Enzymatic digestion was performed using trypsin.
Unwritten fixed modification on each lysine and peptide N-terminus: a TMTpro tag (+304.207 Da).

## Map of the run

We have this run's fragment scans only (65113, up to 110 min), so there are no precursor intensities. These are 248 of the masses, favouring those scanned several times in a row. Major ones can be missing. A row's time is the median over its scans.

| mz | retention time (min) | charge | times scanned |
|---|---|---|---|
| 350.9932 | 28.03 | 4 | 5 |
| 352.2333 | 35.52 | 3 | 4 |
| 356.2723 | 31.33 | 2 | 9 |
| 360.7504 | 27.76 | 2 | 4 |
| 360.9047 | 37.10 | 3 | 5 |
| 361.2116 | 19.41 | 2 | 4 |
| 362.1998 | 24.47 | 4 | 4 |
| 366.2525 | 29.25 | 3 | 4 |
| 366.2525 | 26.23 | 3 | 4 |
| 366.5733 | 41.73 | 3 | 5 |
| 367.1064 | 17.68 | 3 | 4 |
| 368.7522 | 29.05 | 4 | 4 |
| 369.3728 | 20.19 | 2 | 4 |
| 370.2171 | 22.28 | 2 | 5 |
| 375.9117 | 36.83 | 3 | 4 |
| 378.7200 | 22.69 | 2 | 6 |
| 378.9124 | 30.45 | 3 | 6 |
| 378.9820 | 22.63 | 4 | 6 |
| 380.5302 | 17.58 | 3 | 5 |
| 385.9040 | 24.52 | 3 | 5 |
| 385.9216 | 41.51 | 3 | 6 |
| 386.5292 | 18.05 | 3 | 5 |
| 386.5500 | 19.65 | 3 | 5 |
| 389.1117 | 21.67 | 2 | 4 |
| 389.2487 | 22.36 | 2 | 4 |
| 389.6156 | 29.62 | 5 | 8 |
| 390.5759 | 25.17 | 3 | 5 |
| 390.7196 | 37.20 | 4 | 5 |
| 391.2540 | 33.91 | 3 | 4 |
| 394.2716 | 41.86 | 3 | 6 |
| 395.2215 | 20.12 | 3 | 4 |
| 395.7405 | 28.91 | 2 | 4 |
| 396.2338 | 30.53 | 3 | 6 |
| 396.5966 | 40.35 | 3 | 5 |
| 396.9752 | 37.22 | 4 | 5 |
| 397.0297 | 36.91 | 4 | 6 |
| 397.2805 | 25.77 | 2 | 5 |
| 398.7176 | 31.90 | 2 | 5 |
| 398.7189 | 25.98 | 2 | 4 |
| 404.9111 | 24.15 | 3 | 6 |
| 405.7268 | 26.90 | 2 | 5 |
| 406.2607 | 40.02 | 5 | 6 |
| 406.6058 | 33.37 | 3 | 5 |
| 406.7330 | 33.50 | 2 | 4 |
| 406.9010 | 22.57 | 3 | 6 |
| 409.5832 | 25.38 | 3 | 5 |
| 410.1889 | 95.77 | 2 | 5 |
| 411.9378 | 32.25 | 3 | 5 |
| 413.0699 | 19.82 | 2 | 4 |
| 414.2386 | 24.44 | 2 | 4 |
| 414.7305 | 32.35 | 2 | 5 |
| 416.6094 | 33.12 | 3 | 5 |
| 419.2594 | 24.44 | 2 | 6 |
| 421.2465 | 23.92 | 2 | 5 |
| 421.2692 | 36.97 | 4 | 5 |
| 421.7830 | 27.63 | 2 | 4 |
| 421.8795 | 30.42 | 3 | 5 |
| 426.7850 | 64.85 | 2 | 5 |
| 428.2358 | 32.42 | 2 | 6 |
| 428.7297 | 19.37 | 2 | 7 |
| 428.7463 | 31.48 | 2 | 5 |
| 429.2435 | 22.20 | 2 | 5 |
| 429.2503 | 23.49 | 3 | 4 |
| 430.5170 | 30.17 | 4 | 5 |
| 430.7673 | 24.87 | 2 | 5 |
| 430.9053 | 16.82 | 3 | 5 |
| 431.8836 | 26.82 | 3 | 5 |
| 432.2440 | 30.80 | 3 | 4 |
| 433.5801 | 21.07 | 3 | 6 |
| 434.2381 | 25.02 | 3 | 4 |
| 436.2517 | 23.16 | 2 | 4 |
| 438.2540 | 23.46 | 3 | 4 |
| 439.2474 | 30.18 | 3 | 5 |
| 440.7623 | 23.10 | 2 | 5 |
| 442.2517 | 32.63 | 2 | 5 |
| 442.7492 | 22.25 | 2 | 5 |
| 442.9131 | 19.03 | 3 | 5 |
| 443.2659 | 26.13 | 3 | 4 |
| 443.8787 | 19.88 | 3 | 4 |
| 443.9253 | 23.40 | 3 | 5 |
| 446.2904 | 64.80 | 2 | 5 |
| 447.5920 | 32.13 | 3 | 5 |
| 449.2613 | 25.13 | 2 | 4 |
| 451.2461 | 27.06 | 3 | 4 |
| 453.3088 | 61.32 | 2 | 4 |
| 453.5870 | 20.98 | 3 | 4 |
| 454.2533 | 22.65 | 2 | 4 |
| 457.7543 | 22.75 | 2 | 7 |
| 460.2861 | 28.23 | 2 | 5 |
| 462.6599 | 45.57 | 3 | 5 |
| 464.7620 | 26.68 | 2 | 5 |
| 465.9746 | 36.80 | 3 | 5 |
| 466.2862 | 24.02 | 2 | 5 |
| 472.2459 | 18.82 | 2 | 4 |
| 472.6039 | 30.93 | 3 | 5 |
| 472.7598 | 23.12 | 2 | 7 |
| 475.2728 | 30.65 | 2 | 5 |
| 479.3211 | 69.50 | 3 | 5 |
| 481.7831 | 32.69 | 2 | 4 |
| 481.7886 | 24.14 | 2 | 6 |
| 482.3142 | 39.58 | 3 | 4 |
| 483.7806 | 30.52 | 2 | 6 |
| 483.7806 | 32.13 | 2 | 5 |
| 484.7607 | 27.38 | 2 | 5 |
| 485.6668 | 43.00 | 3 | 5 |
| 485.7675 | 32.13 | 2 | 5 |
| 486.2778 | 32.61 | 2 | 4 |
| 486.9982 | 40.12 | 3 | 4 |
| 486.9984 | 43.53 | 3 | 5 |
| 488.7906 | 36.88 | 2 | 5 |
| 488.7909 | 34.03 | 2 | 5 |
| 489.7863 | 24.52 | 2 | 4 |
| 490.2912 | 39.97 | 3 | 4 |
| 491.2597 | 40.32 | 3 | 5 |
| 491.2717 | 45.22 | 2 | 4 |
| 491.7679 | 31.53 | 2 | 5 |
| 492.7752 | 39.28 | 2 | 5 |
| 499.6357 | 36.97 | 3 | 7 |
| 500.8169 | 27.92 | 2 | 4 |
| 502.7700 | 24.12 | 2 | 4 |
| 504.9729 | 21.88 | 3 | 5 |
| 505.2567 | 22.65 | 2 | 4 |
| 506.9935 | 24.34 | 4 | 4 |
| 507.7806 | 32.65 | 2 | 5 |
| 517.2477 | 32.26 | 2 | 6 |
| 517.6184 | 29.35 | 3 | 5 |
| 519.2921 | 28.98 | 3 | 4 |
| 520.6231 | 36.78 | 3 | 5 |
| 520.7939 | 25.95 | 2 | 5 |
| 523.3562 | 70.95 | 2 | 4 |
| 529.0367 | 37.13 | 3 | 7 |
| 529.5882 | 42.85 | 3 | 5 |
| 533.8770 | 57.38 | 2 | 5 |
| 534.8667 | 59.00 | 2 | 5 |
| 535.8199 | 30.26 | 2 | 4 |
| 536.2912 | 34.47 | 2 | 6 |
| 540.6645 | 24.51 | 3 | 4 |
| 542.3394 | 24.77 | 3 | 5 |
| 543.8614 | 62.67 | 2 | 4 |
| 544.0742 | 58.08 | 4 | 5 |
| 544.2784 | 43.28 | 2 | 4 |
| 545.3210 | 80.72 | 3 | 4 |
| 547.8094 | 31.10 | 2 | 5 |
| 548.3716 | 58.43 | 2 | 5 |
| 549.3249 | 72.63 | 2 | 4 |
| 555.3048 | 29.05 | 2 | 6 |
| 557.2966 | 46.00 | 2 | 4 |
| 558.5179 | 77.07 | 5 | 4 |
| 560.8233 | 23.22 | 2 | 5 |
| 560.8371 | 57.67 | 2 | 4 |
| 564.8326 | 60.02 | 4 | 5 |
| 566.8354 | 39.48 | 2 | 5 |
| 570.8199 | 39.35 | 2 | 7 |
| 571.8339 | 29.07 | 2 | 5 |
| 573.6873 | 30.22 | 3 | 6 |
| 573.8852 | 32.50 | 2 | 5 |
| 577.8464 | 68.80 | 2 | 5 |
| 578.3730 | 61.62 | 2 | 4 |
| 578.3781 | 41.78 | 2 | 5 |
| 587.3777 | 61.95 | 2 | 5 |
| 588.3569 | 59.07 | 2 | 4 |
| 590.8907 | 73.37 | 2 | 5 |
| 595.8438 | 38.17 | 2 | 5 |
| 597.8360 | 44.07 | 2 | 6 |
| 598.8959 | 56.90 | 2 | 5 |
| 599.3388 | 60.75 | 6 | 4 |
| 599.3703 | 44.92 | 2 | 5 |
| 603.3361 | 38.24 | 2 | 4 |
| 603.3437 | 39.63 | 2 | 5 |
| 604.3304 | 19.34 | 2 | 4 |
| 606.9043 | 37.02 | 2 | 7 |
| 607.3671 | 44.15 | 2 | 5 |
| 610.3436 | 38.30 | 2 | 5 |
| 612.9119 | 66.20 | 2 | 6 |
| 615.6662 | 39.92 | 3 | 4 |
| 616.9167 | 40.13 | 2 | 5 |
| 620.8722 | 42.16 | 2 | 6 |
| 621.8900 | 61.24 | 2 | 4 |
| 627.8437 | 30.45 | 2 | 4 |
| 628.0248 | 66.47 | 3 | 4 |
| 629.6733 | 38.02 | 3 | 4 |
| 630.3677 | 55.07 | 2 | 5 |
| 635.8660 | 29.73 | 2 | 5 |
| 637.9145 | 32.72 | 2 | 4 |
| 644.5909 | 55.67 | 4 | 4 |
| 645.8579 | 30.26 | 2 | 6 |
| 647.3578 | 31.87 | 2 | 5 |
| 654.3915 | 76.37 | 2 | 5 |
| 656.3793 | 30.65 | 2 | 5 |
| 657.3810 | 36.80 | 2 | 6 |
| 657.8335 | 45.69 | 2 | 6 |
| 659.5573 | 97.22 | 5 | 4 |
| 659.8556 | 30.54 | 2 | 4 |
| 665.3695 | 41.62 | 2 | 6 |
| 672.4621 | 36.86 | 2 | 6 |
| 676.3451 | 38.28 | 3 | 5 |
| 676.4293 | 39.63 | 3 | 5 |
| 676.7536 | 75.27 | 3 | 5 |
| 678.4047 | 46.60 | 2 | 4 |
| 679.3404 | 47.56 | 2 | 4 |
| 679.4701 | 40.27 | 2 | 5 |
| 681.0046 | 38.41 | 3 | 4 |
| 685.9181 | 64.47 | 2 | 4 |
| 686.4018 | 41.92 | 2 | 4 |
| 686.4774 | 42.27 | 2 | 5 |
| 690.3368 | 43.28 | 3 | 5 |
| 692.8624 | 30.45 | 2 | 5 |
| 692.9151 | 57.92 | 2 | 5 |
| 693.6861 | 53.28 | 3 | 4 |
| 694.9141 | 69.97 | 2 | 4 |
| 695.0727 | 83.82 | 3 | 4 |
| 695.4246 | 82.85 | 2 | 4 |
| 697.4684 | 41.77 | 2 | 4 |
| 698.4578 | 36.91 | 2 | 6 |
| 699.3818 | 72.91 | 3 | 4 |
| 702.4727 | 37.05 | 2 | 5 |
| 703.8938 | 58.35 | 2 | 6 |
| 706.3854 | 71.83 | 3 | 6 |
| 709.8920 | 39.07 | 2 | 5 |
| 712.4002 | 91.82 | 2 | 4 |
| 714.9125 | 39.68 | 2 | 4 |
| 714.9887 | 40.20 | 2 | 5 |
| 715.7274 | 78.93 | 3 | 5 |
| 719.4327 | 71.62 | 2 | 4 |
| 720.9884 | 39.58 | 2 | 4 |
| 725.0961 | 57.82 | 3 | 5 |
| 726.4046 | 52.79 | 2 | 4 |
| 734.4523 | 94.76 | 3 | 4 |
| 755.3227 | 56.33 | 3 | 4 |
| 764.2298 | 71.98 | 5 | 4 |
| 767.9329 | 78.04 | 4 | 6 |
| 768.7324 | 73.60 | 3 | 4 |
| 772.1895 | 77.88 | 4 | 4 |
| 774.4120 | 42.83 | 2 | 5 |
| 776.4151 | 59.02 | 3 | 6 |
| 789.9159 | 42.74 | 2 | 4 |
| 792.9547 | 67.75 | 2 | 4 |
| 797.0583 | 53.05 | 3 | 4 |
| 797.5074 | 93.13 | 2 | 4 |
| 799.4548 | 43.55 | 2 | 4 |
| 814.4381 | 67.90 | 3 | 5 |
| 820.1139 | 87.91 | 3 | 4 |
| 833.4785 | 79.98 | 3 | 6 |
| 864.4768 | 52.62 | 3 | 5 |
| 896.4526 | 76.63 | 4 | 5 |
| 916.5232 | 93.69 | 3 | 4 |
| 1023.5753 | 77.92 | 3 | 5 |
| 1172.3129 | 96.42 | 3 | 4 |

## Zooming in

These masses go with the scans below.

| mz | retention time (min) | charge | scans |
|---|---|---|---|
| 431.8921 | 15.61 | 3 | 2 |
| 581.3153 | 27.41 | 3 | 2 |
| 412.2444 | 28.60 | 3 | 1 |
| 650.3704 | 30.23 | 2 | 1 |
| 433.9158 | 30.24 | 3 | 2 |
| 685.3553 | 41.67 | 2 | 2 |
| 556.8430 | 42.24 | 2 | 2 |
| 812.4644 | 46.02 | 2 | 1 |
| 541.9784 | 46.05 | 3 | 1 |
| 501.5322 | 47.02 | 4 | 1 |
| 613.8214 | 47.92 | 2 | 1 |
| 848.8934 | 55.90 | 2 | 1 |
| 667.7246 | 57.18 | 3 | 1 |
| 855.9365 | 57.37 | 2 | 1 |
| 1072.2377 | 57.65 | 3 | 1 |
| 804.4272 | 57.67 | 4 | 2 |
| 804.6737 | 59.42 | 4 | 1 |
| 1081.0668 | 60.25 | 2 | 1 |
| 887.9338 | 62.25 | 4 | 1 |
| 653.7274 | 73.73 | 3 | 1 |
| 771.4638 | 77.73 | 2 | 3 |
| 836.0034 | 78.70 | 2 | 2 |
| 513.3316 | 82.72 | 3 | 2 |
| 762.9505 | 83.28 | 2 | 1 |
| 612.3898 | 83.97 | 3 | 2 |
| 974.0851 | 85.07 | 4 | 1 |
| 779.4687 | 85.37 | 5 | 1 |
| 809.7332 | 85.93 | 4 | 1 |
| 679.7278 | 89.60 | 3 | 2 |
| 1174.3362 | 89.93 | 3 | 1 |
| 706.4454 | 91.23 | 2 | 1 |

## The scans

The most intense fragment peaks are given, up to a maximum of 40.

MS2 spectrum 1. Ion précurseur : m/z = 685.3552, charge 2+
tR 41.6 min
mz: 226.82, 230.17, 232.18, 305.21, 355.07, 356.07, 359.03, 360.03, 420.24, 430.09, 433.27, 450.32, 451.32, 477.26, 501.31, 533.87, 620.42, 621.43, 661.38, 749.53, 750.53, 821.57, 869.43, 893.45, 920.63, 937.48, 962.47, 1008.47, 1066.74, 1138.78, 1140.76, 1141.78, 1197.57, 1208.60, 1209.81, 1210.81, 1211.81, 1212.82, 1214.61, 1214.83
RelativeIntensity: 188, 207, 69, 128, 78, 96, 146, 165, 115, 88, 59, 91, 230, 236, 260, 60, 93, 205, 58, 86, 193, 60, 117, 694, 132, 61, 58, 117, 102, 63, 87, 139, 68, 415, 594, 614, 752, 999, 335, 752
Assignment: GN(+0.98)SAMGASTLR
Match confidence: speculative
Peak labels:
ion	m/z
tag ion	305.21
b2	477.26
y9	893.45
y10	1008.47

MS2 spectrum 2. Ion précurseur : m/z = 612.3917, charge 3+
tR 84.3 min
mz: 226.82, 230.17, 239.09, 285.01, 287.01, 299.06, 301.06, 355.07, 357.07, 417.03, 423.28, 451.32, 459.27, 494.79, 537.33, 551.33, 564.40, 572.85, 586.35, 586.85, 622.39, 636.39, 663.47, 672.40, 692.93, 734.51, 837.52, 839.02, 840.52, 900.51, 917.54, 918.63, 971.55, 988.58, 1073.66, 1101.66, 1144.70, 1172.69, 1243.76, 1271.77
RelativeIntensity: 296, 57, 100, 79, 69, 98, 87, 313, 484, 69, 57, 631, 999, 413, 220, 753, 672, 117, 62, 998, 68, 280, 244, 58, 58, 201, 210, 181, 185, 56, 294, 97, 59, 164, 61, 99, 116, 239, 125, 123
Assignment: REVLDALAVLK
Match confidence: firm
Peak labels:
ion	m/z
y1	451.32
b5 2+	459.27
b6 2+	494.79
b7 2+	551.33
y2	564.40
b8 2+	586.85
b9 2+	636.39
y3	663.47
b3-NH3	672.40
b10 2+	692.93
y4	734.51
b5-NH3	900.51
b5	917.54
y6	918.63
b6-NH3	971.55
b6	988.58
a7	1073.66
b7	1101.66
a8	1144.70
b8	1172.69
a9	1243.76
b9	1271.77

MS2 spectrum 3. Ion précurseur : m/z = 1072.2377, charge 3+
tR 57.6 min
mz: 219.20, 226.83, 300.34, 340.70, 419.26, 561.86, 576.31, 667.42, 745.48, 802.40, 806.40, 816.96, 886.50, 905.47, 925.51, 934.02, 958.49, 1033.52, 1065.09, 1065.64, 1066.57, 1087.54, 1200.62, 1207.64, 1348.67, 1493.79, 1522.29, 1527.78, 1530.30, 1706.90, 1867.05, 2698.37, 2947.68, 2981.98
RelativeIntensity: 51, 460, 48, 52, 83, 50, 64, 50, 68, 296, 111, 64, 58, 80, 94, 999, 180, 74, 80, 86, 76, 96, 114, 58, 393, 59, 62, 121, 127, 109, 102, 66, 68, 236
Assignment: NNGSEVQSLDPHKIEGVPESNISR
Match confidence: good
Peak labels:
ion	m/z
b1	419.26
y5	576.31
internal PHK	667.42
y7	802.40
b5	806.40
y12 2+	816.96
b6	905.47
y14-NH3 2+	925.51
y14 2+	934.02
y9	958.49
b7	1033.52
prec-NH3 3+	1066.57
y10	1087.54
y11	1200.62
b10	1348.67
y14	1867.05

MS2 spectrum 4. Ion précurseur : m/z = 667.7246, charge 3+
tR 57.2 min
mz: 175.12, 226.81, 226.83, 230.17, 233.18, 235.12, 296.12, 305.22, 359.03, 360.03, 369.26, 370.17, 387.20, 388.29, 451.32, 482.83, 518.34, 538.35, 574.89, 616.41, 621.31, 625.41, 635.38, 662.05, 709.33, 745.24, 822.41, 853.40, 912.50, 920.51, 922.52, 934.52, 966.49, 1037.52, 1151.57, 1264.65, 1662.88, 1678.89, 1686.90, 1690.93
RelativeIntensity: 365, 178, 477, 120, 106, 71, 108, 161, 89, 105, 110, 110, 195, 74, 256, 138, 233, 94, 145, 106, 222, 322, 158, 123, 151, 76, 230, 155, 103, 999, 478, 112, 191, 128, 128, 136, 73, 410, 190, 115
Assignment: KLNALTMPHPDR
Match confidence: firm
Peak labels:
ion	m/z
y1	175.12
tag ion	305.22
b1 2+	369.26
y3-NH3	370.17
y3	387.20
b3 2+	482.83
b4 2+	518.34
b5 2+	574.89
b6-H2O 2+	616.41
y5	621.31
b6 2+	625.41
prec-NH3 3+	662.05
y7	853.40
y8	966.49
y9	1037.52
y10	1151.57
y11	1264.65

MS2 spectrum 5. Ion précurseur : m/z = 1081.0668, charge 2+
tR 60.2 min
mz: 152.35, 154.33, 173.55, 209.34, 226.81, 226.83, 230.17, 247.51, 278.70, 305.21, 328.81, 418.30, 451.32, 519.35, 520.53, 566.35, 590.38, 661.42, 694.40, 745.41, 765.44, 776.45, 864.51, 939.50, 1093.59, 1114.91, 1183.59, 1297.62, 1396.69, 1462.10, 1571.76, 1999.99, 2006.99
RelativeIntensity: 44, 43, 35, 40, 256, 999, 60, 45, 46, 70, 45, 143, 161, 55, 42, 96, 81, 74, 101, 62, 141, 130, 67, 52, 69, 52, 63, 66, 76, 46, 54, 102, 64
Assignment: LTAADYEDNVAQDK
Match confidence: firm
Peak labels:
ion	m/z
tag ion	305.21
b1	418.30
y1	451.32
b2	519.35
y2	566.35
b3	590.38
b4	661.42
y3	694.40
y4	765.44
b5	776.45
y5	864.51
b6	939.50
y7	1093.59
b8	1183.59
b9	1297.62
b10	1396.69
y11	1571.76

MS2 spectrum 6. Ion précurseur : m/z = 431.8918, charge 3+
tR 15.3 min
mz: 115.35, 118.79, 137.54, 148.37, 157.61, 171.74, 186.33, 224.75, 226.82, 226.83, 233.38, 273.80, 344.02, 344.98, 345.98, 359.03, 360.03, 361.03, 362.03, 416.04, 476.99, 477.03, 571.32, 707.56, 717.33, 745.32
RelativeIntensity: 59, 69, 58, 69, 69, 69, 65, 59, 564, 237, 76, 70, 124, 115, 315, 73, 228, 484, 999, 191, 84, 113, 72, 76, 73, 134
Assignment: not identified

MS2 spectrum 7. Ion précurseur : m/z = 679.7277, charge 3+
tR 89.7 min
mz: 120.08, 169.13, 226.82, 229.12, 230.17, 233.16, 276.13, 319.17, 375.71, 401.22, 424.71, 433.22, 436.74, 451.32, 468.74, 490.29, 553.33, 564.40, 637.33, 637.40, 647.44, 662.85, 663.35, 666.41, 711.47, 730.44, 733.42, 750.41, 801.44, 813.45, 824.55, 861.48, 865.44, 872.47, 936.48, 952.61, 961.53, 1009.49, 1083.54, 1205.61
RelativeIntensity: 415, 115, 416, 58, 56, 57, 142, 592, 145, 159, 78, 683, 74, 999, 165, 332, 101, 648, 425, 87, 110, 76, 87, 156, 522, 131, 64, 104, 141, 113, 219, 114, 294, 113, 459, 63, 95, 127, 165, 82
Assignment: GQM(+15.99)LDAFQLFLK isolated at M+2
Match confidence: firm
Peak labels:
ion	m/z
imm(F)	120.08
internal LD	229.12
internal FQ	276.13
y1	451.32
b2	490.29
y2	564.40
b3	637.33
y3	711.47
b4	750.41
b5-CH4SO	801.44
y4	824.55
b5	865.44
b6-CH4SO	872.47
b6	936.48
y5	952.61
b7	1083.54

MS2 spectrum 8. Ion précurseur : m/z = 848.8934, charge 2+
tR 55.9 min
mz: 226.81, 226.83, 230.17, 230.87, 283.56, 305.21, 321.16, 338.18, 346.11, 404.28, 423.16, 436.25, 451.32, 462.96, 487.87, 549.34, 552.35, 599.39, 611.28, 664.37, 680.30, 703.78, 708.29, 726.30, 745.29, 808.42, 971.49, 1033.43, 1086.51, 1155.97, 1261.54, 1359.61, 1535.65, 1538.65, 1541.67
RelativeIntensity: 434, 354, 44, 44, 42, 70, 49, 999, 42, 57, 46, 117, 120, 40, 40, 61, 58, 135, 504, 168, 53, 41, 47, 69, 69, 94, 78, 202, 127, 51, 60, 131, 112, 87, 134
Assignment: MLDSGYN(+0.98)SADYR
Match confidence: firm
Peak labels:
ion	m/z
tag ion	305.21
y2-NH3	321.16
y2	338.18
b1	436.25
b2	549.34
y5	611.28
b3	664.37
y6-H2O	708.29
y6	726.30
b5	808.42
b6	971.49
y9	1033.43
b7	1086.51
y11	1261.54
b10	1359.61

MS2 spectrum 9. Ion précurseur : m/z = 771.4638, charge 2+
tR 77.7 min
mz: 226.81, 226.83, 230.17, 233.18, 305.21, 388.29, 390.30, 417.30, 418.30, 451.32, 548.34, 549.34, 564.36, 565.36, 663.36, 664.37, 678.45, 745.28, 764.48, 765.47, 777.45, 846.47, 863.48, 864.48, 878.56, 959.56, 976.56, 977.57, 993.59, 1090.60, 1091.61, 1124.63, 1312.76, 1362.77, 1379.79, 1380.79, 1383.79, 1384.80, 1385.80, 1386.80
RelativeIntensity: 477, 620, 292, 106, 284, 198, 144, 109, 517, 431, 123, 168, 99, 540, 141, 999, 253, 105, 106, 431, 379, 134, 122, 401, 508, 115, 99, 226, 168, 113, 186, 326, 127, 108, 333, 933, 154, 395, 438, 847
Assignment: LMDLSINK
Match confidence: firm
Peak labels:
ion	m/z
tag ion	305.21
a1	390.30
b1	418.30
y1	451.32
y2-NH3	548.34
b2	549.34
y2	565.36
b3	664.37
y3	678.45
y4	765.47
b4	777.45
b5-H2O	846.47
b5	864.48
y5	878.56
b6-H2O	959.56
y6-NH3	976.56
b6	977.57
y6	993.59
b7	1091.61
y7	1124.63

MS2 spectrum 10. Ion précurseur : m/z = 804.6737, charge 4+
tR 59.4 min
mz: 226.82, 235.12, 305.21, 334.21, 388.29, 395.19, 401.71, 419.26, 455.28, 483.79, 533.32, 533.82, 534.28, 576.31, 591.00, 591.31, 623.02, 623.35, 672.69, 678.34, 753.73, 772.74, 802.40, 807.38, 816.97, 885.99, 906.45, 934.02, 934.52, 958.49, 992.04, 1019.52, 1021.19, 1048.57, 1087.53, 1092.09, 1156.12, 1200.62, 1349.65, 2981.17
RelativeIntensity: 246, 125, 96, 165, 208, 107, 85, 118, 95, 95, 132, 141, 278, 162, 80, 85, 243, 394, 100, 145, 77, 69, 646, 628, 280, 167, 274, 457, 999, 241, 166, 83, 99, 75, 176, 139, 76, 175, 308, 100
Against scan 3, this peptide measures about 0.97 Da heavier. Recurring here: scan 3's b1, y5, y7, y9, y10, y11, y12 2+ and y14 2+. Moved by the same mass: that scan's b5 to 807.38, b6 to 906.45, b10 to 1349.65.
Assignment: NN(+0.98)GSEVQSLDPHKIEGVPESNISR
Match confidence: firm
Peak labels:
ion	m/z
internal PH	235.12
tag ion	305.21
y7 2+	401.71
b1	419.26
b2	534.28
y5	576.31
b3	591.31
y14 3+	623.02
y14 3+ M+1	623.35
b13 3+	672.69
b4	678.34
y7	802.40
b5	807.38
y12 2+	816.97
b6	906.45
y14 2+	934.02
y14 2+ M+1	934.52
y9	958.49
y10	1087.53
y11	1200.62
b10	1349.65

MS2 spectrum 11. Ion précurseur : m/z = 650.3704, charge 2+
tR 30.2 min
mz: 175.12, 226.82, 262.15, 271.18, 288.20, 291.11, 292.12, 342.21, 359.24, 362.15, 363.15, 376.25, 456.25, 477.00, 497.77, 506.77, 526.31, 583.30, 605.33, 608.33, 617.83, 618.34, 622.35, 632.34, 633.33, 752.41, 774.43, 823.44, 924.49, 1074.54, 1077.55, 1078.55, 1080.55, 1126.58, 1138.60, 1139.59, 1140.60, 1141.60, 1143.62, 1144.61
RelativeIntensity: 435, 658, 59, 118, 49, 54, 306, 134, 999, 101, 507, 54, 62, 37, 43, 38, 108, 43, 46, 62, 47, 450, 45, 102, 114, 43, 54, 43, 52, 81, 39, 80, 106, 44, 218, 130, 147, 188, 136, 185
Assignment: ATAPEHTIR
Match confidence: firm
Peak labels:
ion	m/z
y1	175.12
y2-NH3	271.18
y2	288.20
b1	376.25
b6 2+	456.25
b7-H2O 2+	497.77
b7 2+	506.77
y4	526.31
y6	752.41
b5	774.43
y7	823.44
y8	924.49

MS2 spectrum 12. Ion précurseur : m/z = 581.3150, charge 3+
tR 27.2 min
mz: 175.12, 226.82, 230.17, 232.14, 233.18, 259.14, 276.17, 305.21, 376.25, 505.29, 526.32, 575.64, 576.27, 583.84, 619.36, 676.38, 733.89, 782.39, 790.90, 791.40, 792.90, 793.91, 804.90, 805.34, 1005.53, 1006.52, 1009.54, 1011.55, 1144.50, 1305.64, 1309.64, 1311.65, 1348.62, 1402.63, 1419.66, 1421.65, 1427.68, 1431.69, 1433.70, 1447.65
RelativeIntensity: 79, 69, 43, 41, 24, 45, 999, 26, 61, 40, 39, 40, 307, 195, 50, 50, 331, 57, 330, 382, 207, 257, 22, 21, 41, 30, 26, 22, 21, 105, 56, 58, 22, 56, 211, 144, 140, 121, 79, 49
Assignment: AEKNDANDTR
Match confidence: firm
Peak labels:
ion	m/z
y1	175.12
y2-NH3	259.14
y2	276.17
tag ion	305.21
b1	376.25
b2	505.29
b4 2+	526.32
prec-NH3 3+	575.64
y5	576.27
b5 2+	583.84
b6 2+	619.36
b7 2+	676.38
b8 2+	733.89
y7	805.34

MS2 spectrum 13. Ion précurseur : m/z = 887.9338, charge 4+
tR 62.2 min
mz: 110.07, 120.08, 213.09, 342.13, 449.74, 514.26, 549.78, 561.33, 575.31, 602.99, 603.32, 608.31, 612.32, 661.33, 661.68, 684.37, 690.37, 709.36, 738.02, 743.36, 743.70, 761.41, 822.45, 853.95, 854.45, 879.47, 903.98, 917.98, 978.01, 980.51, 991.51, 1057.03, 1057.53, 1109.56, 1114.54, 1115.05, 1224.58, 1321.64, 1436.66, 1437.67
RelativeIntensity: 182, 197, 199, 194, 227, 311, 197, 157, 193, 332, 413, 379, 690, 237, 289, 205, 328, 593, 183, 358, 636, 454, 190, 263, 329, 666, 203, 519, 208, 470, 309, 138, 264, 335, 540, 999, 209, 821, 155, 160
Assignment: GAQEAHEAIRPAGNQFMDPDETGLTGTQFR
Match confidence: firm
Peak labels:
ion	m/z
imm(H)	110.07
imm(F)	120.08
internal DP	213.09
internal PDE	342.13
b6 2+	449.74
b7 2+	514.26
b8 2+	549.78
b3	561.33
y5	608.31
b15 3+	612.32
b10 2+	684.37
b4	690.37
y6	709.36
b18 3+	743.36
b18 3+ M+1	743.70
b5	761.41
y7	822.45
b14 2+	853.95
b14 2+ M+1	854.45
y8	879.47
b15 2+	917.98
y9	980.51
b16 2+	991.51
b17 2+	1057.03
b17 2+ M+1	1057.53
y10	1109.56
b18 2+	1114.54
b18 2+ M+1	1115.05
y11	1224.58
y12	1321.64
y13	1436.66
y13 M+1	1437.67

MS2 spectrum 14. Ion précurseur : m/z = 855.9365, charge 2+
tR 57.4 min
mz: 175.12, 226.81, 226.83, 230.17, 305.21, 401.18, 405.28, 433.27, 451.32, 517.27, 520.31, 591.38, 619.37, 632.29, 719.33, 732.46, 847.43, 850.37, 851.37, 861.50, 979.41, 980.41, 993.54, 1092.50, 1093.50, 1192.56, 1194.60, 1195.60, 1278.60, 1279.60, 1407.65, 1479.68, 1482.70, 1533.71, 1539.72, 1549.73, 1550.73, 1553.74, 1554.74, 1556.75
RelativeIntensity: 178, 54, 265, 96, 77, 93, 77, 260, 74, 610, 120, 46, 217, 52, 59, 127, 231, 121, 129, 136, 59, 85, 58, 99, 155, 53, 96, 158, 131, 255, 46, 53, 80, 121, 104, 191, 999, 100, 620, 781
Assignment: QSVLEMSDVNER
Match confidence: firm
Peak labels:
ion	m/z
y1	175.12
tag ion	305.21
y3-NH3	401.18
a1	405.28
b1	433.27
y4	517.27
b2	520.31
a3	591.38
b3	619.37
y5	632.29
y6	719.33
b4	732.46
prec-NH3 2+	847.43
y7	850.37
y7 M+1	851.37
b5	861.50
y8	979.41
y9	1092.50
b8	1194.60
y11	1278.60

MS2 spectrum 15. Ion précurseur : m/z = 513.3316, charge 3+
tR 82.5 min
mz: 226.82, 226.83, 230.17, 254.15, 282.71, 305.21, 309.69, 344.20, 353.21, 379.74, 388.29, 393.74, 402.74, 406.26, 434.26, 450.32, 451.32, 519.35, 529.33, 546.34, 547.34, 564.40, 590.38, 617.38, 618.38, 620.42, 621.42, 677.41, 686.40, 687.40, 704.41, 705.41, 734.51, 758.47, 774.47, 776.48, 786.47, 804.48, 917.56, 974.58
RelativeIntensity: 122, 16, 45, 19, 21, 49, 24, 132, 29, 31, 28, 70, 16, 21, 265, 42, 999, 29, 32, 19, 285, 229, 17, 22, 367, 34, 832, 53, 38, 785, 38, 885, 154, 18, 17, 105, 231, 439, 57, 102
Assignment: EIASVLGIK
Match confidence: firm
Peak labels:
ion	m/z
y2 2+	282.71
tag ion	305.21
a1	406.26
b1	434.26
y1	451.32
a2	519.35
b2-H2O	529.33
b2	547.34
y2	564.40
a3	590.38
b3	618.38
y3	621.42
a4	677.41
b4-H2O	687.40
b4	705.41
y4	734.51
a5	776.48
b5-H2O	786.47
b5	804.48
b6	917.56
b7	974.58

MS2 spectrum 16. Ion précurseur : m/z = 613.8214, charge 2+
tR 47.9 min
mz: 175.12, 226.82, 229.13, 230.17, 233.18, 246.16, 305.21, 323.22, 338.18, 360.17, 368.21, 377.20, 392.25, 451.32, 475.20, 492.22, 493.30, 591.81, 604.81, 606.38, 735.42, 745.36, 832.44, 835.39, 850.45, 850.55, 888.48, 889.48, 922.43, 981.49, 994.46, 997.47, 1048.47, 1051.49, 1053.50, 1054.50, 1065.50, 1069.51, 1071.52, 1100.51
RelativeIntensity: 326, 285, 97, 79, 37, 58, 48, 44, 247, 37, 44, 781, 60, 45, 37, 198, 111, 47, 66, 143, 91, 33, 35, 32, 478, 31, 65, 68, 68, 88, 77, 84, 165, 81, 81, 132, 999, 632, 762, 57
Assignment: STIEDMAR
Match confidence: firm
Peak labels:
ion	m/z
y1	175.12
y2-NH3	229.13
y2	246.16
tag ion	305.21
y3-NH3	360.17
y3	377.20
b1	392.25
y4-NH3	475.20
y4	492.22
b2	493.30
prec-H2O 2+	604.81
b3	606.38
b4	735.42
b5-H2O	832.44
y7	835.39
b5	850.45
b6	981.49

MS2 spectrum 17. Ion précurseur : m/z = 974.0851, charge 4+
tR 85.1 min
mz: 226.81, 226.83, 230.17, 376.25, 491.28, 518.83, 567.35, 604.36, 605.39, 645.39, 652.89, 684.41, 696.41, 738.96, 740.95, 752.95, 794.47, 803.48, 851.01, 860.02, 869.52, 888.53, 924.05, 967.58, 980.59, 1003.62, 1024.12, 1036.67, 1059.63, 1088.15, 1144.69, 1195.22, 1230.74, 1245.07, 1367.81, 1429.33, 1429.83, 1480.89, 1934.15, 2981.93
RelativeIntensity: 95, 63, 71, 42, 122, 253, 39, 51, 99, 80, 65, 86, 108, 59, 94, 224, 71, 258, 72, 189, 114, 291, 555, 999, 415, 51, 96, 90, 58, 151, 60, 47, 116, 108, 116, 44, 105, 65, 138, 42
Assignment: ADIKPGNSLTLGAIPVGTVIHNIELRPGK
Match confidence: firm
Peak labels:
ion	m/z
b1	376.25
b2	491.28
b4 2+	518.83
internal PVGTVI	567.35
b3	604.36
y3	605.39
y15 3+	645.39
b7 2+	652.89
y9 2+	684.41
b8 2+	696.41
y10 2+	740.95
b9 2+	752.95
b10-H2O 2+	794.47
b10 2+	803.48
b11-H2O 2+	851.01
b11 2+	860.02
y13 2+	869.52
b12 2+	888.53
b13 2+	924.05
y15 2+	967.58
b14 2+	980.59
y6	1003.62
y16 2+	1024.12
b4	1036.67
y17 2+	1059.63
y18 2+	1088.15
y19 2+	1144.69
y20 2+	1195.22
y8	1230.74
y9	1367.81
y25 2+	1429.33
y25 2+ M+1	1429.83
y10	1480.89
y15	1934.15

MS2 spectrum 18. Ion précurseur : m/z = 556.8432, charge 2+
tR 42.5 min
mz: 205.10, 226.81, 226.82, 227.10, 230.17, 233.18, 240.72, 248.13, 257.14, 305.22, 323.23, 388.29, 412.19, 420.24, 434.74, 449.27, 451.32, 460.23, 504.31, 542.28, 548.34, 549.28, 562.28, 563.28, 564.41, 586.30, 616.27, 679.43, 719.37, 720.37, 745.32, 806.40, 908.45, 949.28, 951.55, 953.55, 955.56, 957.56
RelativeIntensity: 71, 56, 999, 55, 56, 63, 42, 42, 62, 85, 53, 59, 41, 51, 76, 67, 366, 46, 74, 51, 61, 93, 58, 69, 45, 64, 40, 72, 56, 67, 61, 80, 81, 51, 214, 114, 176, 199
Assignment: not identified

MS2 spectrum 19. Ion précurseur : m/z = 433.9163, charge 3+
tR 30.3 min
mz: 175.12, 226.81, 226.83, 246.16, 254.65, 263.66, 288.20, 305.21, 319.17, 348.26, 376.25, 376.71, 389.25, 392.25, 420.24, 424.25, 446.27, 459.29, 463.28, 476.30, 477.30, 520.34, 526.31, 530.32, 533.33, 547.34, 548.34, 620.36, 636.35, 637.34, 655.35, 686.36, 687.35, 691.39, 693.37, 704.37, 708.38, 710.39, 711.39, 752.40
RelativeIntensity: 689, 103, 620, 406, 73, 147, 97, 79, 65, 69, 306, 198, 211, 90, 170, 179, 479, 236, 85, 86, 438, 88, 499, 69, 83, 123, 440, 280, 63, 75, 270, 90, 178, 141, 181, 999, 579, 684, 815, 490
The same neutral mass as scan 11, in a different charge state and at about the same time. The peaks in common include scan 11's b1, y1, y2, y4 and y6.
Assignment: ATAPEHTIR
Match confidence: firm
Peak labels:
ion	m/z
y1	175.12
y4-H2O 2+	254.65
y4 2+	263.66
y2	288.20
tag ion	305.21
y5-H2O 2+	319.17
a1	348.26
b1	376.25
y6 2+	376.71
y3	389.25
b2-H2O	459.29
b2	477.30
a3	520.34
y4	526.31
b3-H2O	530.32
b3	548.34
y5-H2O	637.34
y5	655.35
y6	752.40

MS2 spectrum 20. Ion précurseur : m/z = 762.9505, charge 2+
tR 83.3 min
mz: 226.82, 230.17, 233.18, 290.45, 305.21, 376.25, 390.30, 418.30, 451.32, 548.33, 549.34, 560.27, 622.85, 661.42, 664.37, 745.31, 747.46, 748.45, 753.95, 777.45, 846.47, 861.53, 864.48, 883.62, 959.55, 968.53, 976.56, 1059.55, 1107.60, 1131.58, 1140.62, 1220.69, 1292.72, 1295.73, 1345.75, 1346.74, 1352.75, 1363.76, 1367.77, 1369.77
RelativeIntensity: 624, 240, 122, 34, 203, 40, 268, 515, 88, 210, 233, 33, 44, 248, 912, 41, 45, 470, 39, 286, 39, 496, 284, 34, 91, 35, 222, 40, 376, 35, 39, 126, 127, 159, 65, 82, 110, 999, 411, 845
Relative to scan 9, this peptide measures about 17.03 Da lighter. Recurring here: that scan's b1, b2, b3, b4, b5 and y1. Shifted by that mass: scan 9's y2 to 548.33, y3 to 661.42, y4 to 748.45, y5 to 861.53, y6 to 976.56.
Assignment: LMDLSIN(-17.03)K
Match confidence: fair
Peak labels:
ion	m/z
tag ion	305.21
a1	390.30
b1	418.30
y1	451.32
y2	548.33
b2	549.34
y3	661.42
b3	664.37
y4	748.45
prec-H2O 2+	753.95
b4	777.45
b5-H2O	846.47
y5	861.53
b5	864.48
b6-H2O	959.55
y6	976.56
y7	1107.60

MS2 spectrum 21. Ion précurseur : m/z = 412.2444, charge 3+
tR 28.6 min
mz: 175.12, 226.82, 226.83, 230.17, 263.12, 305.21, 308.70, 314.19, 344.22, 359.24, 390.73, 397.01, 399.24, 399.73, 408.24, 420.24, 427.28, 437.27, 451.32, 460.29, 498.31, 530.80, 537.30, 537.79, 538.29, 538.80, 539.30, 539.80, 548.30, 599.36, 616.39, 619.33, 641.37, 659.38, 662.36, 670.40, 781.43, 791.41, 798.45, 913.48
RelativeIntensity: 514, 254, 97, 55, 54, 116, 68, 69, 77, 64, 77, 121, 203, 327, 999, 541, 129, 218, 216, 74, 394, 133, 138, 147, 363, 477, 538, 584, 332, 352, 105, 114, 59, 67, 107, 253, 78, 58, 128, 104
Assignment: DQATALRR
Match confidence: firm
Peak labels:
ion	m/z
y1	175.12
tag ion	305.21
y5 2+	308.70
y2-NH3	314.19
y6 2+	344.22
y7-H2O 2+	399.24
y7-NH3 2+	399.73
y7 2+	408.24
b1	420.24
y3-NH3	427.28
y4-NH3	498.31
b2	548.30
y5-NH3	599.36
y5	616.39
b3	619.33
y6-NH3	670.40
b5	791.41
y7-NH3	798.45

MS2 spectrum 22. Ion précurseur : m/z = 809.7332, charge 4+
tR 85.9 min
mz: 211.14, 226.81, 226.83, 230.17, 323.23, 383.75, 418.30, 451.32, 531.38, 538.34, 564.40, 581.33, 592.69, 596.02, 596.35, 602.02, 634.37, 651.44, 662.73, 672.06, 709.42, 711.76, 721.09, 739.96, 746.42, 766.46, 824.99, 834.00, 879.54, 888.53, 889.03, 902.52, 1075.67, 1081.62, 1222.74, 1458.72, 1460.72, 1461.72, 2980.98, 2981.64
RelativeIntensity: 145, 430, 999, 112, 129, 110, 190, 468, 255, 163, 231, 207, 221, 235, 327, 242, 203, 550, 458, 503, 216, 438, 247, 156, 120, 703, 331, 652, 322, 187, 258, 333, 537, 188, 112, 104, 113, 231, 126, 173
Assignment: LLEVDKATTSHPLFPVLN(+0.98)SLK
Match confidence: firm
Peak labels:
ion	m/z
internal PL	211.14
b1	418.30
y1	451.32
b2	531.38
y7 2+	538.34
y2	564.40
b11 3+	602.02
b12 3+	634.37
y3	651.44
b13 3+	672.06
b14 3+	721.09
b8 2+	739.96
y4	766.46
b10-H2O 2+	824.99
b10 2+	834.00
y5	879.54
b11 2+	902.52
y7	1075.67
y8	1222.74

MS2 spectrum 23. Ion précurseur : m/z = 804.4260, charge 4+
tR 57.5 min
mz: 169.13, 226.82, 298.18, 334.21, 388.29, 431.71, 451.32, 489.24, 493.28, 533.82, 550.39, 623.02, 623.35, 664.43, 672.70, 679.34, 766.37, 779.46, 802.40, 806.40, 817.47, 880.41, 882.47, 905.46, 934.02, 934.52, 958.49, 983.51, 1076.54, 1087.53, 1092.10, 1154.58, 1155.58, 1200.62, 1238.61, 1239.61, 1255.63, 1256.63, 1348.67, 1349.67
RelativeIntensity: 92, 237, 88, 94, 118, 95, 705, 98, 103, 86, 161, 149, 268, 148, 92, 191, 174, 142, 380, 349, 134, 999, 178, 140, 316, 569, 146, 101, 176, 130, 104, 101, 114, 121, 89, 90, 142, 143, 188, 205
Same neutral mass as scan 3, at another charge and at about the same time. Shared peaks include scan 3's b5, b6, b10, y7, y9, y10, y11 and y14 2+.
Assignment: NNGSEVQSLDPHKIEGVPESNISR
Match confidence: good
Peak labels:
ion	m/z
y14 3+	623.02
y14 3+ M+1	623.35
y7	802.40
b5	806.40
b6	905.46
y14 2+	934.02
y14 2+ M+1	934.52
y9	958.49
y10	1087.53
y11	1200.62
b10	1348.67
b10 M+1	1349.67

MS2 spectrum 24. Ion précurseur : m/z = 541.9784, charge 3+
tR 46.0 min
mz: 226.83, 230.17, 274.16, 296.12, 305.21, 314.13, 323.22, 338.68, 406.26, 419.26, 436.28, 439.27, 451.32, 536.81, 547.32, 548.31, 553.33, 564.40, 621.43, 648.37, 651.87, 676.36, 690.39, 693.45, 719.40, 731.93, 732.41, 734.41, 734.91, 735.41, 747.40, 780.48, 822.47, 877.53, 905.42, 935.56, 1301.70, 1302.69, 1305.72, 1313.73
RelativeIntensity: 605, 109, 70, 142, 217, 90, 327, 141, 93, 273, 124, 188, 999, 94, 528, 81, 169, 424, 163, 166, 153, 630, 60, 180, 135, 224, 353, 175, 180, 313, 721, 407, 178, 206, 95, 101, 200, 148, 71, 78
Assignment: NQEAPSELK
Match confidence: firm
Peak labels:
ion	m/z
internal PSE-H2O	296.12
tag ion	305.21
internal PSE	314.13
b1	419.26
y5 2+	439.27
y1	451.32
b2	547.32
y2	564.40
a3	648.37
b3	676.36
y3	693.45
a4	719.40
b4	747.40
y4	780.48
y5	877.53

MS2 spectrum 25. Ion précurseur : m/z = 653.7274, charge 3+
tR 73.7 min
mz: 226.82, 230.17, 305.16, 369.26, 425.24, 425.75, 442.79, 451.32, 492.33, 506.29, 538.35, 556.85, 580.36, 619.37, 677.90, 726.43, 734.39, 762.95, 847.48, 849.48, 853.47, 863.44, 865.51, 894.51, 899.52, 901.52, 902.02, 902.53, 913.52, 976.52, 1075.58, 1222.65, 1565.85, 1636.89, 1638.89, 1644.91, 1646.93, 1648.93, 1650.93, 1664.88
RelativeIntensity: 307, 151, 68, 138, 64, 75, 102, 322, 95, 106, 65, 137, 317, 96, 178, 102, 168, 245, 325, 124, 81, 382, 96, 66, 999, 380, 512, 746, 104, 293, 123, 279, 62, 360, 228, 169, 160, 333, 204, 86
Assignment: KFVEGGQLGIFR
Match confidence: firm
Peak labels:
ion	m/z
y2-NH3	305.16
b1 2+	369.26
b2 2+	442.79
b3 2+	492.33
b4 2+	556.85
b7 2+	677.90
b9 2+	762.95
y8	847.48
y9	976.52
y10	1075.58
y11	1222.65

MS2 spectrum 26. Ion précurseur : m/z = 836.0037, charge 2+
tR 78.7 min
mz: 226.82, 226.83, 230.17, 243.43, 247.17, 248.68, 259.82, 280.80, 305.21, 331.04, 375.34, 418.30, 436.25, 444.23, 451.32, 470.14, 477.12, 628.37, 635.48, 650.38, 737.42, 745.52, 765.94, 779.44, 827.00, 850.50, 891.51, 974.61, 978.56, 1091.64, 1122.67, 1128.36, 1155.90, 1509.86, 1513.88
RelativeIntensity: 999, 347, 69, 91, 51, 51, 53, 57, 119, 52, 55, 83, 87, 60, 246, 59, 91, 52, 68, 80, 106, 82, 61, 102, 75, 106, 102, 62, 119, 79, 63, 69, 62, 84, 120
Assignment: MLTSLQLEK
Match confidence: firm
Peak labels:
ion	m/z
tag ion	305.21
b1	436.25
y1	451.32
b3	650.38
b4	737.42
prec-H2O 2+	827.00
b5	850.50
b6	978.56
b7	1091.64
y7	1122.67

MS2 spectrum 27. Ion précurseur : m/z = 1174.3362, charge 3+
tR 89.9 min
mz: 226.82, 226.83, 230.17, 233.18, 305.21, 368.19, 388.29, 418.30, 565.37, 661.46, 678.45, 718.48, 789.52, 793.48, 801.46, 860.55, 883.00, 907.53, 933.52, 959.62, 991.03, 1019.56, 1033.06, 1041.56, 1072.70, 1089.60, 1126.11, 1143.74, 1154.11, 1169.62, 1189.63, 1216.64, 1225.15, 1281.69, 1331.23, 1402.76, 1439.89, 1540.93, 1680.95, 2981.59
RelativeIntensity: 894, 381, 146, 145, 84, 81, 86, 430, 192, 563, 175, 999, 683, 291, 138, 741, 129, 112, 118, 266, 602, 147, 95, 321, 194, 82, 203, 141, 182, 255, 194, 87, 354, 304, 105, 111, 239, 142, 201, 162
Assignment: LFIDNFDKYTDTPAGAALVAAGPKL
Match confidence: firm
Peak labels:
ion	m/z
tag ion	305.21
internal PAGAA	368.19
b1	418.30
b2	565.37
y3	661.46
b3	678.45
y4	718.48
y5	789.52
b4	793.48
b8 2+	801.46
y6	860.55
b9 2+	883.00
b5	907.53
b10 2+	933.52
y7	959.62
b11 2+	991.03
b12 2+	1041.56
y8	1072.70
y9	1143.74
b15 2+	1154.11
b7	1169.62
b16 2+	1189.63
b17-NH3 2+	1216.64
b17 2+	1225.15
b18 2+	1281.69
b19 2+	1331.23
y13	1439.89
y14	1540.93

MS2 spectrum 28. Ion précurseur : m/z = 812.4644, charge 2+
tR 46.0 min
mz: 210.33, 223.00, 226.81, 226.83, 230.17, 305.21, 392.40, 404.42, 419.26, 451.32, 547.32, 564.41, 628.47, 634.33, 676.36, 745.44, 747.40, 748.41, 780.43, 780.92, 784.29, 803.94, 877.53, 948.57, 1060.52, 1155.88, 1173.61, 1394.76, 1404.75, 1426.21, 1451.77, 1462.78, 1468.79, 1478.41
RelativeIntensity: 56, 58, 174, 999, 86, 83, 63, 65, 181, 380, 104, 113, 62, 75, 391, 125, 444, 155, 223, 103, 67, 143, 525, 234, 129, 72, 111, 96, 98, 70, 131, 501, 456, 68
Same neutral mass as scan 24, at another charge and at about the same time. Recurring here: scan 24's b1, b2, b3, b4, y1, y2 and y5.
Assignment: NQEAPSELK
Match confidence: firm
Peak labels:
ion	m/z
tag ion	305.21
b1	419.26
y1	451.32
b2	547.32
y2	564.41
b3	676.36
b4	747.40
prec-NH3 2+	803.94
y5	877.53
y6	948.57
b7	1060.52
b8	1173.61

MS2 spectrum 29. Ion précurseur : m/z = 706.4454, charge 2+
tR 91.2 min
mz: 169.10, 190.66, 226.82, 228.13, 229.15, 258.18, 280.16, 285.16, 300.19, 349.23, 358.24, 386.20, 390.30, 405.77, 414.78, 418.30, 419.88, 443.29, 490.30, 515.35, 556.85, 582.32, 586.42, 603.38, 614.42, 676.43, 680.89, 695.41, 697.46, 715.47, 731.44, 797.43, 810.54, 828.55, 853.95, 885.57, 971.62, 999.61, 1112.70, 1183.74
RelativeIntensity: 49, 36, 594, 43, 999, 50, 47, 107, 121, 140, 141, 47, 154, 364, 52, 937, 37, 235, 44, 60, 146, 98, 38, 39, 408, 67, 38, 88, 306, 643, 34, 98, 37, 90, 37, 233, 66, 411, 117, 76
Assignment: IPVTLGNIAPL
Match confidence: firm
Peak labels:
ion	m/z
internal AP	169.10
internal NI	228.13
y2	229.15
internal LGN	285.16
y3	300.19
internal TLGN	386.20
a1	390.30
b1	418.30
b2	515.35
internal PVTLGN	582.32
a3	586.42
b3	614.42
b4-H2O	697.46
b4	715.47
b5-H2O	810.54
b5	828.55
b6	885.57
a7	971.62
b7	999.61
b8	1112.70
b9	1183.74

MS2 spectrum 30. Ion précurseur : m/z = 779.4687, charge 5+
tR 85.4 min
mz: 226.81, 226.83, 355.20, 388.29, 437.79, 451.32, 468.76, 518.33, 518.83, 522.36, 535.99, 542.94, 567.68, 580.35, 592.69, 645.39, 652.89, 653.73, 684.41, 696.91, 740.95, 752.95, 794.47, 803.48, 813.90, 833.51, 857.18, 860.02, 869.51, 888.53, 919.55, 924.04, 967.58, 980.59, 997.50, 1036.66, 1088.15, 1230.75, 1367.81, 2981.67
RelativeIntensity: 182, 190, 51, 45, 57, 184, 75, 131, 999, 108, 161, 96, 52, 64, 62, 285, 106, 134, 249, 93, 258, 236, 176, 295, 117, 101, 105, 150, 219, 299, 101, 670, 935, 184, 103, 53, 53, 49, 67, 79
The same neutral mass as scan 17, in a different charge state and at about the same time. The peaks in common include that scan's y8, y9, y9 2+, y10 2+, y13 2+, y15 2+, y15 3+ and y18 2+.
Assignment: ADIKPGNSLTLGAIPVGTVIHNIELRPGK
Match confidence: firm
Peak labels:
ion	m/z
internal PVGT	355.20
y5 2+	437.79
y1	451.32
b4 2+	518.83
y15 3+	645.39
b7 2+	652.89
y9 2+	684.41
y10 2+	740.95
b9 2+	752.95
b10-H2O 2+	794.47
b10 2+	803.48
b11 2+	860.02
y13 2+	869.51
b12 2+	888.53
b13 2+	924.04
y15 2+	967.58
b14 2+	980.59
b4	1036.66
y18 2+	1088.15
y8	1230.75
y9	1367.81

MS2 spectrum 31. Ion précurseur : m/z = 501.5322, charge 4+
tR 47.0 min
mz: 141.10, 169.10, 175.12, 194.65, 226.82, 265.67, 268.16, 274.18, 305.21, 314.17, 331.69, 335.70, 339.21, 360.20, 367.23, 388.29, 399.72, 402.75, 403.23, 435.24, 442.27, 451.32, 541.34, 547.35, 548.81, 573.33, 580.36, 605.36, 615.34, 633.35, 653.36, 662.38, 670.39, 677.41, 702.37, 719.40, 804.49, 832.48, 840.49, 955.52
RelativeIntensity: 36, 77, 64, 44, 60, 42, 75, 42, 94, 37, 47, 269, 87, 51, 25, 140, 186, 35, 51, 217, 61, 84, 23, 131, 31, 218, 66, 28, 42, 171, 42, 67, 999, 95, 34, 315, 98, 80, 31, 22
Assignment: HVEQALNETPEK
Match confidence: firm
Peak labels:
ion	m/z
tag ion	305.21
b3 2+	335.70
y3 2+	339.21
b4 2+	399.72
b5 2+	435.24
b1	442.27
y1	451.32
b2	541.34
b7 2+	548.81
y2	580.36
b3	670.39
y3	677.41

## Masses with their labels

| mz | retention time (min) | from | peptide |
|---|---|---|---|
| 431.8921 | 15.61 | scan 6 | unknown |
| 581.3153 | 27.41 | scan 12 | AEKNDANDTR |
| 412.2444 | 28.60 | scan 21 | DQATALRR |
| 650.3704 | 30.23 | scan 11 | ATAPEHTIR |
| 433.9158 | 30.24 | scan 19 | ATAPEHTIR |
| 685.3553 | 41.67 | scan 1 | GN(+0.98)SAMGASTLR (only a guess) |
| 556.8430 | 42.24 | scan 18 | unknown |
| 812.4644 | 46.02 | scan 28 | NQEAPSELK |
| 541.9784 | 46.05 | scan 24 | NQEAPSELK |
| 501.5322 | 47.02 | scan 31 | HVEQALNETPEK |
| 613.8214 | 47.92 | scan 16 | STIEDMAR |
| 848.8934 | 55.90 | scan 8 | MLDSGYN(+0.98)SADYR |
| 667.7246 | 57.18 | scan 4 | KLNALTMPHPDR |
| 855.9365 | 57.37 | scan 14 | QSVLEMSDVNER |
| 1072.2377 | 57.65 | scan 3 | NNGSEVQSLDPHKIEGVPESNISR |
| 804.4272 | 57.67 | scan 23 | NNGSEVQSLDPHKIEGVPESNISR |
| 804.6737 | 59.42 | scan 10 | NN(+0.98)GSEVQSLDPHKIEGVPESNISR |
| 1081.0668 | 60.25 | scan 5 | LTAADYEDNVAQDK |
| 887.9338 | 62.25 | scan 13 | GAQEAHEAIRPAGNQFMDPDETGLTGTQFR |
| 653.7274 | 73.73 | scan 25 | KFVEGGQLGIFR |
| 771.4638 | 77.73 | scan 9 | LMDLSINK |
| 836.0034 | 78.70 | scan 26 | MLTSLQLEK |
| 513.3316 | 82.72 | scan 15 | EIASVLGIK |
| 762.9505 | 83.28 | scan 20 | LMDLSIN(-17.03)K (uncertain) |
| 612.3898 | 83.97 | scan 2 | REVLDALAVLK |
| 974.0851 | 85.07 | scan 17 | ADIKPGNSLTLGAIPVGTVIHNIELRPGK |
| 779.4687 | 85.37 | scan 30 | ADIKPGNSLTLGAIPVGTVIHNIELRPGK |
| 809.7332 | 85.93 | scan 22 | LLEVDKATTSHPLFPVLN(+0.98)SLK |
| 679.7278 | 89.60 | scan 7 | GQM(+15.99)LDAFQLFLK isolated at M+2 |
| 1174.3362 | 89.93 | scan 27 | LFIDNFDKYTDTPAGAALVAAGPKL |
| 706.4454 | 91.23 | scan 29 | IPVTLGNIAPL |